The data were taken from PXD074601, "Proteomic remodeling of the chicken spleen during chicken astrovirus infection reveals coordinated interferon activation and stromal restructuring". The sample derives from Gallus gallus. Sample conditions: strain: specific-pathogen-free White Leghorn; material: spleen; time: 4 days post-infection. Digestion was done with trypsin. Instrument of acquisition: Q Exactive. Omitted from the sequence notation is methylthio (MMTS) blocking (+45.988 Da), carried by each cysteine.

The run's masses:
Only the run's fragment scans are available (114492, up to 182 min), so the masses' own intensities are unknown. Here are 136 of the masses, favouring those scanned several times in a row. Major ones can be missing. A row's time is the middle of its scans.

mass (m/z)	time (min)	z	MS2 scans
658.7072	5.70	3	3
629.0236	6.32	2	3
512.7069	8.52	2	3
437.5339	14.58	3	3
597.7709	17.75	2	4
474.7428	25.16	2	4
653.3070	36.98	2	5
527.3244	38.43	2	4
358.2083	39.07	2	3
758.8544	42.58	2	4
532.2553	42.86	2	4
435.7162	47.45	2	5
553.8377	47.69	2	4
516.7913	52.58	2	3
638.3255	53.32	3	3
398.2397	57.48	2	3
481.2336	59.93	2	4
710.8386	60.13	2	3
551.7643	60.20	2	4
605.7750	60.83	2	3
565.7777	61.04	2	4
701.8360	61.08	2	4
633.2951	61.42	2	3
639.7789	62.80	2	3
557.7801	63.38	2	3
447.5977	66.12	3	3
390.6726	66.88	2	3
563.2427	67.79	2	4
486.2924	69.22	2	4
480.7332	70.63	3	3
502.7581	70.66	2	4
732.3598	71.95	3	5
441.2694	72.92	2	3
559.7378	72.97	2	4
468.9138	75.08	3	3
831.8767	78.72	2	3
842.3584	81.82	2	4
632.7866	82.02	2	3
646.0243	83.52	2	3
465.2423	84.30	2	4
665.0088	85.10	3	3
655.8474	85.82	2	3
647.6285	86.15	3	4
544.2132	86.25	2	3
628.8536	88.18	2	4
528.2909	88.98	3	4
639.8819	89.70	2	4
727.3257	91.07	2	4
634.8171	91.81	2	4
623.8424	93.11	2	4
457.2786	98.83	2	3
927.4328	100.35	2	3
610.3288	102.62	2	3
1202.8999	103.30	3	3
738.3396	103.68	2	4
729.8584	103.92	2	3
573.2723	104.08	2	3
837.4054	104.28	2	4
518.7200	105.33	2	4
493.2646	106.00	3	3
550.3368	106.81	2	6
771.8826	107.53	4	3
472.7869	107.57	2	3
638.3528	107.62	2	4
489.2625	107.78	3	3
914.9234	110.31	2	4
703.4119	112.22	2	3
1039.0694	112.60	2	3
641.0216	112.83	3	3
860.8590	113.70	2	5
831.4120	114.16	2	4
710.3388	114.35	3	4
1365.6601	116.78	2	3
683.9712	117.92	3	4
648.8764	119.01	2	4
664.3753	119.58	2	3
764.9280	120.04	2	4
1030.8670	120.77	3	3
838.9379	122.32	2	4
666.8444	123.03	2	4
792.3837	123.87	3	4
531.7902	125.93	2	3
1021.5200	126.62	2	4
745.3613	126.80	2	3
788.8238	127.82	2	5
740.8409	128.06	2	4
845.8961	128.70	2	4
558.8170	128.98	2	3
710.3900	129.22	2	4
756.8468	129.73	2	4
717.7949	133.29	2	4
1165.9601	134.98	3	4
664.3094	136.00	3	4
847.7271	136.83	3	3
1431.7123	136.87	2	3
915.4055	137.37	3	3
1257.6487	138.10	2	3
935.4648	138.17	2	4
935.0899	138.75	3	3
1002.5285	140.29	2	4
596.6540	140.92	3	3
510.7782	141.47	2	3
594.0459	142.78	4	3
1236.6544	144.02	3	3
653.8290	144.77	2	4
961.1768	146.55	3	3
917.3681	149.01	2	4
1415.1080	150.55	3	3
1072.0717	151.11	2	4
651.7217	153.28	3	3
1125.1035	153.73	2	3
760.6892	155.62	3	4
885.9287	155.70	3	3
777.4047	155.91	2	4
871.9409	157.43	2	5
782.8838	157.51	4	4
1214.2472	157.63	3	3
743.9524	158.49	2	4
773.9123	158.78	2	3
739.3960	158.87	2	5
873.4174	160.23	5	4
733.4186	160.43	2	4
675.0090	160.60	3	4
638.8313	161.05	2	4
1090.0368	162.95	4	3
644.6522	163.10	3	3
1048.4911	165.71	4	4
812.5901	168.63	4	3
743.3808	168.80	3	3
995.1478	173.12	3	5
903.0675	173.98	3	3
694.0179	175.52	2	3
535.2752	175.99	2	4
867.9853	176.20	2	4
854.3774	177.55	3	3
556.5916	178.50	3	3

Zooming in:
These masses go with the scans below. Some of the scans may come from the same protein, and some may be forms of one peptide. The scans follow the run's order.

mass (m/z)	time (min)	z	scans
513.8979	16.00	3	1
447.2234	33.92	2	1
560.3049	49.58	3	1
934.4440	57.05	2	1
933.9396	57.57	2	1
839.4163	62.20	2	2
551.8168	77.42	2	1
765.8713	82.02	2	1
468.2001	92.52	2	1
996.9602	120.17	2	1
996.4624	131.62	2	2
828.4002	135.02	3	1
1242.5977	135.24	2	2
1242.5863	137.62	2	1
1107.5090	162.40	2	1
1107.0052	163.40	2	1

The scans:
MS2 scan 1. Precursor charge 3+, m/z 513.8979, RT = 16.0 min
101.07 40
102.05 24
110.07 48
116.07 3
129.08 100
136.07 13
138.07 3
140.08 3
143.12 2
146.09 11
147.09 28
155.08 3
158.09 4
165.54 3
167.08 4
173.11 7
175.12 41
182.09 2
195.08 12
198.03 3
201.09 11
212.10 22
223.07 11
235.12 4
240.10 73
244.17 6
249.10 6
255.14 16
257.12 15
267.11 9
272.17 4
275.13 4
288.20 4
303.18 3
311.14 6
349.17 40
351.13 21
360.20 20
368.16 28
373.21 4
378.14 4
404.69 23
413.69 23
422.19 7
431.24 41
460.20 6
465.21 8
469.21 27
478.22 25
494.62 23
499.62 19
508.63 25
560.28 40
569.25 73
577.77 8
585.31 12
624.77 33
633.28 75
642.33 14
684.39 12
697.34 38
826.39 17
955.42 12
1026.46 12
Assignment: EQQQAEEHEAGQR (prob. 99%)
Fragment assignments: y11-NH3(2+) (633.28), b2-H2O (240.10), y10-NH3(2+) (569.25), immonium H (110.07), y4 (431.24), y1 (175.12), y5 (560.28), immonium Q (101.07), y6(2+) (349.17), y6 (697.34), b3-H2O (368.16), y8-H2O(2+) (469.21), y8(2+) (478.22), a1 (102.05), y7(2+) (413.69), y7-H2O(2+) (404.69), y3 (360.20), y7 (826.39), internal-QQ (257.12), y8 (955.42), y9 (1026.46), internal-AE (201.09), internal-EH (267.11), y10(2+) (577.77), internal-EH-H2O (249.10), y1-NH3 (158.09), y2 (303.18)

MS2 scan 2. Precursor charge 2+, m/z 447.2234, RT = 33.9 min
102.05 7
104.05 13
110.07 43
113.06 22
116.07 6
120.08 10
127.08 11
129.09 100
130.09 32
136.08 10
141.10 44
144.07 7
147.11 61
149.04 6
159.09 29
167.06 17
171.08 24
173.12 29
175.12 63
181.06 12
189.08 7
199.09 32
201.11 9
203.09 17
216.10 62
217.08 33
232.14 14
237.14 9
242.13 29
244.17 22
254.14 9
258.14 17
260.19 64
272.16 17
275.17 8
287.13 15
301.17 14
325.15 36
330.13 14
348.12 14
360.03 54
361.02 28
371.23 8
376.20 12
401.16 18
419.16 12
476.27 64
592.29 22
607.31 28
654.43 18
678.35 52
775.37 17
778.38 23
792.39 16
Assignment: TNAMSEIK (prob. 99%)
Fragment assignments: y2 (260.19), y4 (476.27), b2 (216.10), y1 (147.11), y6 (678.35), y1-NH3 (130.09), y5 (607.31), y7-NH3 (775.37), y7 (792.39), b3 (287.13), internal-MSE (348.12), immonium M (104.05), internal-AMSE (419.16), y3-H2O (371.23)

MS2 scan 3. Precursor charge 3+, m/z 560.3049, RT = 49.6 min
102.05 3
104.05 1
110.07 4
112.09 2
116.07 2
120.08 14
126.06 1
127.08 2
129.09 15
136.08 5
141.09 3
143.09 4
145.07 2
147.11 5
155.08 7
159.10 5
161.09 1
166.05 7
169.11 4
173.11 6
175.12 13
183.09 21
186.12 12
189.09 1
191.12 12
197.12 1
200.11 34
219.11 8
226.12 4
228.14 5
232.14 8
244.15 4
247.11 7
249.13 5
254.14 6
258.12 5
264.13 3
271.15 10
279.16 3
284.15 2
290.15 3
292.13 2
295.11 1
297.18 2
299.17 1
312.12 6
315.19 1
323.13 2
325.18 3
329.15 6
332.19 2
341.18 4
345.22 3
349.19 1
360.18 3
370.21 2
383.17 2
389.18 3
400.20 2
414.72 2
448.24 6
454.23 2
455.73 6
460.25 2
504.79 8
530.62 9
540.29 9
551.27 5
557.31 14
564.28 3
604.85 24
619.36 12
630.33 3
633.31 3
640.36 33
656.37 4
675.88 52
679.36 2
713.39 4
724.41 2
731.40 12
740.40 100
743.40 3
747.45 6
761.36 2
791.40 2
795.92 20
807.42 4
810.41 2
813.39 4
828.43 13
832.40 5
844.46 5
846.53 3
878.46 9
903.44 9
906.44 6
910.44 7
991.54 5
Assignment: AQEAASLIAQRPGNPR (prob. 99%)
Fragment assignments: y14(2+) (740.40), y13(2+) (675.88), b2 (200.11), y12(2+) (640.36), y11(2+) (604.85), y15-NH3(2+) (795.92), y1 (175.12), y14-H2O(2+) (731.40), y8-NH3 (878.46), y5 (540.29), y9(2+) (504.79), internal-PG (155.08), b3 (329.15), y8(2+) (448.24), b3-NH3 (312.12), y9-NH3 (991.54), y7-NH3 (807.42), immonium R-NH3 (112.09), y6-NH3 (679.36)
Likely interfering peptide: AFAAQEDLEK/2 at m/z 561.28, with y1 (147.11), b2 (219.11), b3 (290.15), y5 (633.31), y6 (761.36), y7 (832.40), y8 (903.44)

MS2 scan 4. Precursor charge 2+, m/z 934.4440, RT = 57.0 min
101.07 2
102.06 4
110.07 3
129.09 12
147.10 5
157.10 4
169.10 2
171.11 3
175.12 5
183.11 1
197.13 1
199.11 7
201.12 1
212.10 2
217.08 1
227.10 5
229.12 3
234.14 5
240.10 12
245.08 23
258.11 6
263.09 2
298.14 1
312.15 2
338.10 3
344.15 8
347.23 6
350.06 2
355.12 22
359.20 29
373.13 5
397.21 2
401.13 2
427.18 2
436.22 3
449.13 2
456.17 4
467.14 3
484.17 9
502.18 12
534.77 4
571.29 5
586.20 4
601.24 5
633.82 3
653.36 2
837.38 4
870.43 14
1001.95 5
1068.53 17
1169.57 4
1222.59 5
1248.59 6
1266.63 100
Assignment: EQDEVPTPTPTTPDPSR at M+1 (prob. 99%)
Fragment assignments: y12 (1266.63), y3 (359.20), internal-DE (245.08), b3-H2O (355.12), y10 (1068.53), y8 (870.43), b4 (502.18), b4-H2O (484.17), internal-DEV (344.15), internal-PT (199.11), b2 (258.11), b3 (373.13), y5 (571.29), y1 (175.12), a1 (102.06), y10(2+) (534.77), y12(2+) (633.82), internal-PT-CO (171.11), internal-EV (229.12), internal-PTPT (397.21), immonium Q (101.07), internal-DE-CO (217.08), internal-VP (197.13), internal-EV-CO (201.12)

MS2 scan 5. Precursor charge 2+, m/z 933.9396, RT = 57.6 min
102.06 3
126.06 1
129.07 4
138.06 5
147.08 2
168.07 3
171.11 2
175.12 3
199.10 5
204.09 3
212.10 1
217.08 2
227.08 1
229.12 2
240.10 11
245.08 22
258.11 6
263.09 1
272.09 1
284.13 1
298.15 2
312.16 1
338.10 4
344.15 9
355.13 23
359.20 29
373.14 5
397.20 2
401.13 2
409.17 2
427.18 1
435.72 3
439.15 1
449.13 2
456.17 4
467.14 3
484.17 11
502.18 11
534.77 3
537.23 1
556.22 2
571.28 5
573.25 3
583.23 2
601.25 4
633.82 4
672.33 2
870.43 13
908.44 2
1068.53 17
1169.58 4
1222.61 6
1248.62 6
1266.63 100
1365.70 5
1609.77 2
Assignment: EQDEVPTPTPTTPDPSR (prob. 99%)
Fragment assignments: y12 (1266.63), y3 (359.20), b3-H2O (355.13), internal-DE (245.08), y10 (1068.53), y8 (870.43), b4 (502.18), b4-H2O (484.17), b2-H2O (240.10), internal-DEV (344.15), b2 (258.11), y12-H2O (1248.62), y5 (571.28), b3 (373.14), y13 (1365.70), b5 (601.25), y12(2+) (633.82), y11 (1169.58), a5 (573.25), y1 (175.12), y10(2+) (534.77), a1 (102.06), y8(2+) (435.72), internal-EV (229.12), b5-H2O (583.23), y15 (1609.77), y6 (672.33), internal-DE-CO (217.08)

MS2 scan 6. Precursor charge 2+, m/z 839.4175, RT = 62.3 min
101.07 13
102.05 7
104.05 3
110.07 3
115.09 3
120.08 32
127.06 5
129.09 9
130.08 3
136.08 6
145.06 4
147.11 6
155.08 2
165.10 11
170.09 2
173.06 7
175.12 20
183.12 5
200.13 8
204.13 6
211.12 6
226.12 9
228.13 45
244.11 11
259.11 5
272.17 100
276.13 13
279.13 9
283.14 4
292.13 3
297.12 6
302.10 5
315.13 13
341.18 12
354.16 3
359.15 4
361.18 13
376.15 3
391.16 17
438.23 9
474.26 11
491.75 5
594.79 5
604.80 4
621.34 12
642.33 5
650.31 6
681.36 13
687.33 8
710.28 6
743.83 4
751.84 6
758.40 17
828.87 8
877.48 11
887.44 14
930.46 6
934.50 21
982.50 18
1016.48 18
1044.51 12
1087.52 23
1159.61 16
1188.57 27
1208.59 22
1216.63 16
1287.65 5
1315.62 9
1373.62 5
Assignment: FQDAGPQGPVGSVYQK (prob. 99%)
Fragment assignments: immonium F (120.08), y9 (934.50), b3 (391.16), y11 (1159.61), y12 (1216.63), b2 (276.13), internal-QDA (315.13), immonium Q (101.07), y6 (681.36), internal-PVGS (341.18), y8 (877.48), y3 (438.23), internal-AGP (226.12), y1 (147.11), immonium Y (136.08), b2-NH3 (259.11)

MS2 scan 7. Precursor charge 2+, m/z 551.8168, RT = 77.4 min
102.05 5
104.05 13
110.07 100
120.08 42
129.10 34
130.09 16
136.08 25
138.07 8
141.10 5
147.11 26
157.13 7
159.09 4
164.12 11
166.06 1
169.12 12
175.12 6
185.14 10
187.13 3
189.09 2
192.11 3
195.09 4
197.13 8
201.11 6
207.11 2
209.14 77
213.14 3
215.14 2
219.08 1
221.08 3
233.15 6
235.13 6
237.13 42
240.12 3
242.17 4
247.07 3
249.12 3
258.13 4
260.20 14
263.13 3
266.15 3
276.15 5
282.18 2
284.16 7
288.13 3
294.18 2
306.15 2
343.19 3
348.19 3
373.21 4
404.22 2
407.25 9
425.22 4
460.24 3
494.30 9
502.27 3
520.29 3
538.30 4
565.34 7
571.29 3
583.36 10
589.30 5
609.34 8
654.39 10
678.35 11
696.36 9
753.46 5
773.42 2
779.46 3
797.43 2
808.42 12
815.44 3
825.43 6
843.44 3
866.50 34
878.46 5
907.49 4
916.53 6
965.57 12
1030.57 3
Assignment: HVSTIASFLK (prob. 99%)
Fragment assignments: immonium H (110.07), a2 (209.14), immonium F (120.08), b2 (237.13), y1-H2O (129.10), y8 (866.50), y1 (147.11), y1-NH3 (130.09), y2 (260.20), y9 (965.57), b7-H2O (678.35), y4 (494.30), b7 (696.36), internal-TI-H2O (197.13), b6 (609.34), y5 (565.34), b8-H2O (825.43), b5 (538.30), b4 (425.22), internal-STIA (373.21), y7 (779.46), b5-H2O (520.29), b8 (843.44), a8 (815.44), internal-SFL (348.19), internal-TI (215.14), internal-ST (189.09)

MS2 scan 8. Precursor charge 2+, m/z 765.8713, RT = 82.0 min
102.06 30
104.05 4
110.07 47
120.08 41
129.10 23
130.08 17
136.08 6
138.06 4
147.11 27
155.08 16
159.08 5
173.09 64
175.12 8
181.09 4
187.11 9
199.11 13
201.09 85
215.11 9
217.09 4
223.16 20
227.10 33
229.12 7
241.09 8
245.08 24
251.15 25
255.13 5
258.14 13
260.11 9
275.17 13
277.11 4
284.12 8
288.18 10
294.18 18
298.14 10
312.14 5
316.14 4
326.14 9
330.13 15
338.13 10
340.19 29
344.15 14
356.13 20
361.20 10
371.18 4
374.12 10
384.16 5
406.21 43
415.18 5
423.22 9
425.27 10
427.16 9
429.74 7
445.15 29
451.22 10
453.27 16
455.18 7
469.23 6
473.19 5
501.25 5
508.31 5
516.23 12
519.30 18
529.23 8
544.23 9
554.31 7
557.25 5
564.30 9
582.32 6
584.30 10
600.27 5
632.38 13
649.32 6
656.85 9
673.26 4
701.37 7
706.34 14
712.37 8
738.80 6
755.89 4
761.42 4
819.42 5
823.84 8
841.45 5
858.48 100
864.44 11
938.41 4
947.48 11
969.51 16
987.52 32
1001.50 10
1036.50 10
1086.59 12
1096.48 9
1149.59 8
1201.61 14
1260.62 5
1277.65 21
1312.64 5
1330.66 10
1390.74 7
Assignment: AEEDVEPELIMQK (prob. 99%)
Fragment assignments: y7 (858.48), b2 (201.09), a2 (173.09), y3 (406.21), y8 (987.52), immonium E (102.06), internal-PEL (340.19), b4 (445.15), y1 (147.11), y4 (519.30), y8-H2O (969.51), internal-PELI (453.27), b3 (330.13), internal-EDV (344.15), y10 (1201.61), y5 (632.38), y2 (275.17), y9 (1086.59), a5 (516.23), internal-EED (374.12), y11 (1330.66), b5 (544.23), internal-PELIMQ (712.37), y7(2+) (429.74), internal-EPEL (469.23), y11-H2O (1312.64), internal-EEDV (473.19), y7-NH3 (841.45), immonium M (104.05), y6 (761.42), b6 (673.26)
Likely interfering peptide: HLQINQTFEELR/2 at m/z 764.40, with b2 (251.15), y8 (1036.50), y9 (1149.59), y10 (1277.65), y11 (1390.74)

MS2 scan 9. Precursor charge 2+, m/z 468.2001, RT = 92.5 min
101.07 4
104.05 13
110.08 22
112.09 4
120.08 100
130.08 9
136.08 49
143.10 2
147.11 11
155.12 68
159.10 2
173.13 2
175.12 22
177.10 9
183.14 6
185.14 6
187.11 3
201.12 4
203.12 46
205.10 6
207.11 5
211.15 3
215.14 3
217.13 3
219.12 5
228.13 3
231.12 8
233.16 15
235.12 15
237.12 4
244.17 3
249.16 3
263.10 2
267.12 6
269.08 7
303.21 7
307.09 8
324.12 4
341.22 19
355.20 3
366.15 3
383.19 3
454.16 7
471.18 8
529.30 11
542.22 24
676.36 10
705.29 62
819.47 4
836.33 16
Assignment: VMYAFCR (prob. 99%)
Fragment assignments: immonium F (120.08), y5 (705.29), immonium Y (136.08), a2 (203.12), y4 (542.22), y6 (836.33), immonium M (104.05), y2-NH3 (307.09), y3 (471.18), b2 (231.12), y3-NH3 (454.16), y2 (324.12), immonium R-NH3 (112.09), internal-MYA (366.15), y4-NH3(2+) (263.10)

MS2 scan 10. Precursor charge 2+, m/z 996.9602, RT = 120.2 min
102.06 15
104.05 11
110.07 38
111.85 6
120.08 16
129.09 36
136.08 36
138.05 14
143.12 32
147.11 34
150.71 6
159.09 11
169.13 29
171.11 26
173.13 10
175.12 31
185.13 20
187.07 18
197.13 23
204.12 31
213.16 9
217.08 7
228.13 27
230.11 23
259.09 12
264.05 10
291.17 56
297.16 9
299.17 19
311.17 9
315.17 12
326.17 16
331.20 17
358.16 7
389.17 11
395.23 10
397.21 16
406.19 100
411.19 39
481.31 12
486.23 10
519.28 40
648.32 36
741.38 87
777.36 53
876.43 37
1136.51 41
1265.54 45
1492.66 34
Assignment: VAGSGEGGLEEMVEELN[Deamidated]SGK (prob. 99%)
Fragment assignments: y4 (406.19), y3 (291.17), y7 (777.36), y11 (1265.54), y10 (1136.51), y5 (519.28), y8 (876.43), y6 (648.32), y1 (147.11), y14 (1492.66), a2 (143.12), b3 (228.13), b2 (171.11), internal-GE (187.07), immonium E (102.06), internal-EE (259.09), b4 (315.17), y4-NH3 (389.17), immonium M (104.05), b4-H2O (297.16), internal-VEE (358.16)

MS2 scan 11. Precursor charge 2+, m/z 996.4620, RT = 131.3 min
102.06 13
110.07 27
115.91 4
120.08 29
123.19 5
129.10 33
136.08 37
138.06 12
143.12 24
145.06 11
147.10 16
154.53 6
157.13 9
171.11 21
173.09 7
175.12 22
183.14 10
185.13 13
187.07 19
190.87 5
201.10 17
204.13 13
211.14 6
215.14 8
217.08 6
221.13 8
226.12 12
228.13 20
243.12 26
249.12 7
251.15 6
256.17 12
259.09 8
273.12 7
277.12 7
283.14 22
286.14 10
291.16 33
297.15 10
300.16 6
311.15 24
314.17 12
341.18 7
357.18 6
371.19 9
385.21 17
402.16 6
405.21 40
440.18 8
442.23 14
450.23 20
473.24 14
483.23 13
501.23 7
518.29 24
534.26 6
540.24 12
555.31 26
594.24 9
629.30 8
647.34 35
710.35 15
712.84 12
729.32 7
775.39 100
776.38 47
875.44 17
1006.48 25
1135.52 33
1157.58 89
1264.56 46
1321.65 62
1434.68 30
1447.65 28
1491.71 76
Compared with scan 10, this peptide measures about 1.00 Da lighter. Recurring here: that scan's b2 and b3. Moved by the same mass: that scan's y5 to 518.29, y6 to 647.34, y7 to 776.38, y8 to 875.44, y10 to 1135.52.
Assignment: VAGSGEGGLEEMVEELNSGK (prob. 99%)
Fragment assignments: y14 (1491.71), y7 (776.38), y11 (1264.56), y4 (405.21), y6 (647.34), y10 (1135.52), y1-H2O (129.10), y13 (1434.68), y9 (1006.48), a2 (143.12), y5 (518.29), b2 (171.11), b3 (228.13), y8 (875.44), b9-H2O (710.35), a6 (473.24), immonium E (102.06), b6-H2O (483.23), y2 (204.13), b7-H2O (540.24), b4-H2O (297.15), b6 (501.23), internal-AGSG (273.12), internal-GLE (300.16), internal-ELN (357.18)

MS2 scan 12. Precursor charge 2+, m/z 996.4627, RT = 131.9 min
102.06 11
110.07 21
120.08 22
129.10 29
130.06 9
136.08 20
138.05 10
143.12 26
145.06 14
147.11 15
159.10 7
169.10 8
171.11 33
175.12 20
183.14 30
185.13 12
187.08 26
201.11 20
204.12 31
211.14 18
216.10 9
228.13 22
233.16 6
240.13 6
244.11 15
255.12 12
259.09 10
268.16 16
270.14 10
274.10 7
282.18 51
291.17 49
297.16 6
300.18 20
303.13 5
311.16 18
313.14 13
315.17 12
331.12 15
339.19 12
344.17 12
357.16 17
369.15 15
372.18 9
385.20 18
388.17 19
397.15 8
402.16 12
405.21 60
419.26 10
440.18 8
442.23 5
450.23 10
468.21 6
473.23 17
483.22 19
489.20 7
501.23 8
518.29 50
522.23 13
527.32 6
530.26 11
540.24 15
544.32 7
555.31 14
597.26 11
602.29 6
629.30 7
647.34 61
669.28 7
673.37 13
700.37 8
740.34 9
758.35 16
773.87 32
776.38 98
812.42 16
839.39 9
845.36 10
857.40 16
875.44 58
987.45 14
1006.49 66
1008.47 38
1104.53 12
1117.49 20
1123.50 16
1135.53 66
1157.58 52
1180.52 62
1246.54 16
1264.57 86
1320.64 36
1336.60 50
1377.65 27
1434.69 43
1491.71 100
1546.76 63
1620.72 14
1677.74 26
Same precursor as scan 11. Shared peaks include that scan's y6, y7, y8, y9, y10, y11, y13 and y14.
Assignment: VAGSGEGGLEEMVEELNSGK (prob. 99%)
Fragment assignments: y14 (1491.71), y7 (776.38), y11 (1264.57), y9 (1006.49), y10 (1135.53), y6 (647.34), y4 (405.21), y8 (875.44), y5 (518.29), y3 (291.17), y13 (1434.69), b2 (171.11), y12 (1377.65), y16 (1677.74), a2 (143.12), b3 (228.13), b12 (1117.49), b6-H2O (483.22), a6 (473.23), b10 (857.40), y11-H2O (1246.54), b7-H2O (540.24), internal-GSGE (331.12), y15 (1620.72), parent-H2O(2+) (987.45), b4 (315.17), b8-H2O (597.26), immonium E (102.06), internal-EE (259.09), y16(2+) (839.39), b5 (372.18), internal-AGS (216.10), b6 (501.23), internal-EEMV (489.20), internal-SGE (274.10), b4-H2O (297.16)

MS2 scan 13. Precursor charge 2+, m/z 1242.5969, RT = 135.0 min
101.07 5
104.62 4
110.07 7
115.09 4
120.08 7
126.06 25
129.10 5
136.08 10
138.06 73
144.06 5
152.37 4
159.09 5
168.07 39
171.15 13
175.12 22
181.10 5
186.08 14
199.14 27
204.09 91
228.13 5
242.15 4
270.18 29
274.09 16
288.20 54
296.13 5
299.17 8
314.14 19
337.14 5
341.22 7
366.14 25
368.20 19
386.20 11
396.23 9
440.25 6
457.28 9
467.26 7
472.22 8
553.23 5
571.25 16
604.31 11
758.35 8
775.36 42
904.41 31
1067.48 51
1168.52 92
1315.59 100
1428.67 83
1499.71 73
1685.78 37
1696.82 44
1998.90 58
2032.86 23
Assignment: VVAAGSPTDWALFTYEGNSNDLR at M+1 (prob. 99%)
Fragment assignments: y11 (1315.59), y10 (1168.52), y12 (1428.67), y13 (1499.71), y17 (1998.90), y2 (288.20), y9 (1067.48), y7 (775.36), y14 (1685.78), y8 (904.41), b3 (270.18), b2 (199.14), y1 (175.12), internal-PTD (314.14), internal-PTDWA (571.25), a2 (171.15), y3-NH3 (386.20), y5 (604.31), immonium Y (136.08), y7-NH3 (758.35), internal-VAAG (299.17), b6-H2O (467.26), immonium F (120.08), b4 (341.22), immonium W (159.09)

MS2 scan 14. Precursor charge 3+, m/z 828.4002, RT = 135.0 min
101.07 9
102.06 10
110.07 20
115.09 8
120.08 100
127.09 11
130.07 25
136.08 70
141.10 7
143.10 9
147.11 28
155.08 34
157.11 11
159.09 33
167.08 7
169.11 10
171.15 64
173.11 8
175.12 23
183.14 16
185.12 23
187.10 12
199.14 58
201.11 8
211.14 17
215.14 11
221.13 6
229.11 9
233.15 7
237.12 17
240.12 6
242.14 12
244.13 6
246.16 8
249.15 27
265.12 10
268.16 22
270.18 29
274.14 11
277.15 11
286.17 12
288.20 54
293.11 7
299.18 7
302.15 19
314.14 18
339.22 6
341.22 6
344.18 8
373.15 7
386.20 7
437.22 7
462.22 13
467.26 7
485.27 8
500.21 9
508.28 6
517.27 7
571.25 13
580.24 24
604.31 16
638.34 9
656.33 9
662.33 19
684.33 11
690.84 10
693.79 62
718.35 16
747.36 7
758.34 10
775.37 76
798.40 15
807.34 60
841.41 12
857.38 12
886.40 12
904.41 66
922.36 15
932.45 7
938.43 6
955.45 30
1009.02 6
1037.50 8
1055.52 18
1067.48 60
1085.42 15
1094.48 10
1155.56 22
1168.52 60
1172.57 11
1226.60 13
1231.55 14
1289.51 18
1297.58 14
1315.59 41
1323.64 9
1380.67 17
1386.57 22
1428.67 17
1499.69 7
Assignment: VVAAGSPTDWALFTYEGNSNDLR (prob. 99%)
Fragment assignments: immonium F (120.08), y7 (775.37), immonium Y (136.08), y8 (904.41), y10 (1168.52), y9 (1067.48), b2 (199.14), y2 (288.20), y11 (1315.59), immonium W (159.09), b3 (270.18), y1 (175.12), b11 (1055.52), internal-TY-CO (237.12), y12 (1428.67), y5 (604.31), y6 (718.35), b9 (798.40), y11-H2O (1297.58), internal-PTDWA (571.25), y8-H2O (886.40), internal-PTDWAL (684.33), y7-NH3 (758.34), internal-TY (265.12), immonium E (102.06), b6 (485.27), b11-H2O (1037.50), y13 (1499.69), internal-YE (293.11), y4 (517.27), y3-NH3 (386.20), internal-DWA (373.15), b6-H2O (467.26), b4 (341.22)

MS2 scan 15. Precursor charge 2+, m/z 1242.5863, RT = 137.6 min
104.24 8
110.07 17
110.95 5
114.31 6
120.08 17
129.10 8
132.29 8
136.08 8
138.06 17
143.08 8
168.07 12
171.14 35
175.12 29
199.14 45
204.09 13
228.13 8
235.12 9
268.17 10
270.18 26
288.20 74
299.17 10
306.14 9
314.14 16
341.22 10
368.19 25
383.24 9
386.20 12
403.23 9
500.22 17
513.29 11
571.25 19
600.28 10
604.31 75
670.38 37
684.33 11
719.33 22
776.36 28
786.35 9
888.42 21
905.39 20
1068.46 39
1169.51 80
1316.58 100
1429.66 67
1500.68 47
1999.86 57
Compared with scan 14, the neutral mass is about 0.98 Da heavier. Recurring here: scan 14's b3, b4, y1, y2 and y5. Moved by the same mass: scan 14's y6 to 719.33, y7 to 776.36, y8 to 905.39, y9 to 1068.46, y10 to 1169.51.
Assignment: VVAAGSPTDWALFTYEGN[Deamidated]SNDLR (prob. 95%)
Fragment assignments: y11 (1316.58), y10 (1169.51), y5 (604.31), y2 (288.20), y12 (1429.66), y13 (1500.68), y9 (1068.46), y1 (175.12), y7 (776.36), b3 (270.18), y6 (719.33), y8 (905.39), internal-PTDWA (571.25), immonium F (120.08), internal-PTDW (500.22), internal-PTD (314.14), y3-NH3 (386.20), internal-VAAG (299.17), b4 (341.22), y3 (403.23), internal-AA (143.08), immonium Y (136.08)

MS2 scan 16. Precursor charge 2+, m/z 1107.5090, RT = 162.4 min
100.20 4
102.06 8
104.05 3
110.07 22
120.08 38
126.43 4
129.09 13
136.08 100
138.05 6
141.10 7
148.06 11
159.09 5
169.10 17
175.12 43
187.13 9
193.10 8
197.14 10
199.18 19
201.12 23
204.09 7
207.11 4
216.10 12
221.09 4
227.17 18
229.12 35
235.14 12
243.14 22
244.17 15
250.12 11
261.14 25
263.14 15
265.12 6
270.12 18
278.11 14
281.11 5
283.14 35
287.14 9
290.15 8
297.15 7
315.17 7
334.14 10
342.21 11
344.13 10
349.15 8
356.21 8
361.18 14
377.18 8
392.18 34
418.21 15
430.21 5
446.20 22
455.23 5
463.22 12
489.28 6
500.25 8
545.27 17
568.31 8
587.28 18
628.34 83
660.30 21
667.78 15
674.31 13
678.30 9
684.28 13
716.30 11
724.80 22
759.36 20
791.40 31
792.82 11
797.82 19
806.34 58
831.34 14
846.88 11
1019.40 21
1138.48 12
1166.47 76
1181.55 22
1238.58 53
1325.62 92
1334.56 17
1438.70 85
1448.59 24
Assignment: GYGPDGHFGMFPANYVELLE at M+1 (prob. 99%)
Fragment assignments: immonium Y (136.08), b11 (1166.47), b15(2+) (806.34), immonium F (120.08), internal-PAN (283.14), internal-YVE (392.18), y2 (261.14), b14 (1448.59), y2-H2O (243.14), internal-PANY (446.20), immonium H (110.07), b14(2+) (724.80), b10 (1019.40), b15-NH3(2+) (797.82), internal-PANYV (545.27), b13 (1334.56), b13(2+) (667.78), b8 (831.34), b3 (278.11), internal-PANYVE (674.31), b7 (684.28), a11 (1138.48), y1 (148.06), a3 (250.12), b14-NH3(2+) (716.30), b16-H2O(2+) (846.88), internal-ANY (349.15), internal-NYV (377.18), a2 (193.10), immonium E (102.06), y3-H2O (356.21), internal-FPAN (430.21), b2 (221.09), immonium M (104.05)

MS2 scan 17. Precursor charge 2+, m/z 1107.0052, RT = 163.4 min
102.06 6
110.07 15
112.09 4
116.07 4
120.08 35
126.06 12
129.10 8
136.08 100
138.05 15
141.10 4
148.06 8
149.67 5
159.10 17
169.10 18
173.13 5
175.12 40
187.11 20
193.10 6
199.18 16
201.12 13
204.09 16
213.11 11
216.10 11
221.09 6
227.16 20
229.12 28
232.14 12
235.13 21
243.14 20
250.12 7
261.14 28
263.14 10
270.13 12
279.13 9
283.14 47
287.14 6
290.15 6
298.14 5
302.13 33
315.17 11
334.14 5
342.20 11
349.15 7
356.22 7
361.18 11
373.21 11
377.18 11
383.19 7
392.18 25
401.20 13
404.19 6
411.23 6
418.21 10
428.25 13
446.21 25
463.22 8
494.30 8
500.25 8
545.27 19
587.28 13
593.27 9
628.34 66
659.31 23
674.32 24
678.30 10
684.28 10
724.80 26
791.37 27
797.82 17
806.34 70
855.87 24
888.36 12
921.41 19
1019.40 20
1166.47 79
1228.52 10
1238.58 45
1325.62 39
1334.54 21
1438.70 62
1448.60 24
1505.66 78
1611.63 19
Assignment: GYGPDGHFGMFPANYVELLE (prob. 99%)
Fragment assignments: immonium Y (136.08), b11 (1166.47), b15(2+) (806.34), internal-PAN (283.14), y11 (1325.62), immonium F (120.08), y2 (261.14), b14(2+) (724.80), internal-YVE (392.18), internal-PANY (446.21), internal-PANYVE (674.32), b16(2+) (855.87), b14 (1448.60), b13 (1334.54), b10 (1019.40), y2-H2O (243.14), internal-PANYV (545.27), b15-NH3(2+) (797.82), immonium H (110.07), b9 (888.36), internal-VEL (342.20), internal-NYV (377.18), b7 (684.28), y1 (148.06), internal-ANY (349.15), a3 (250.12), y3-H2O (356.22), immonium E (102.06), b2 (221.09), a2 (193.10)

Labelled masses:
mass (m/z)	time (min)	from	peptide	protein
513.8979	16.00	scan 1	EQQQAEEHEAGQR	DBNL
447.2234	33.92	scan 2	TNAMSEIK	DBNL
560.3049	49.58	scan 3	AQEAASLIAQRPGNPR	DBNL
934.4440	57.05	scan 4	EQDEVPTPTPTTPDPSR at M+1	DBNL
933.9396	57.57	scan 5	EQDEVPTPTPTTPDPSR	DBNL
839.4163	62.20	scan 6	FQDAGPQGPVGSVYQK	DBNL
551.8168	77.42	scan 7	HVSTIASFLK	DBNL
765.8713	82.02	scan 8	AEEDVEPELIMQK	DBNL
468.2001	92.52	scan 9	VMYAFCR	DBNL
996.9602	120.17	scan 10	VAGSGEGGLEEMVEELN[Deamidated]SGK	DBNL
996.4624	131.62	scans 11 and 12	VAGSGEGGLEEMVEELNSGK	DBNL
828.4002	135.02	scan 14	VVAAGSPTDWALFTYEGNSNDLR	DBNL
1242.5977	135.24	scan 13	VVAAGSPTDWALFTYEGNSNDLR at M+1	DBNL
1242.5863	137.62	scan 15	VVAAGSPTDWALFTYEGN[Deamidated]SNDLR	DBNL
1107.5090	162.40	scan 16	GYGPDGHFGMFPANYVELLE at M+1	DBNL
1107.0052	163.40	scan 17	GYGPDGHFGMFPANYVELLE	DBNL

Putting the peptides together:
- Scans 1, 2, 3, 4, 5, 6, 7, 8, 9, 10, 11, 12, 13, 14, 15, 16 and 17: 11 peptides of Drebrin like (DBNL, A0A8V0Z2V6). These scans cover residues 19-68, 100-109, 119-131, 149-172, 251-263, 275-290, 321-337 and 435-454 of its 454 residues.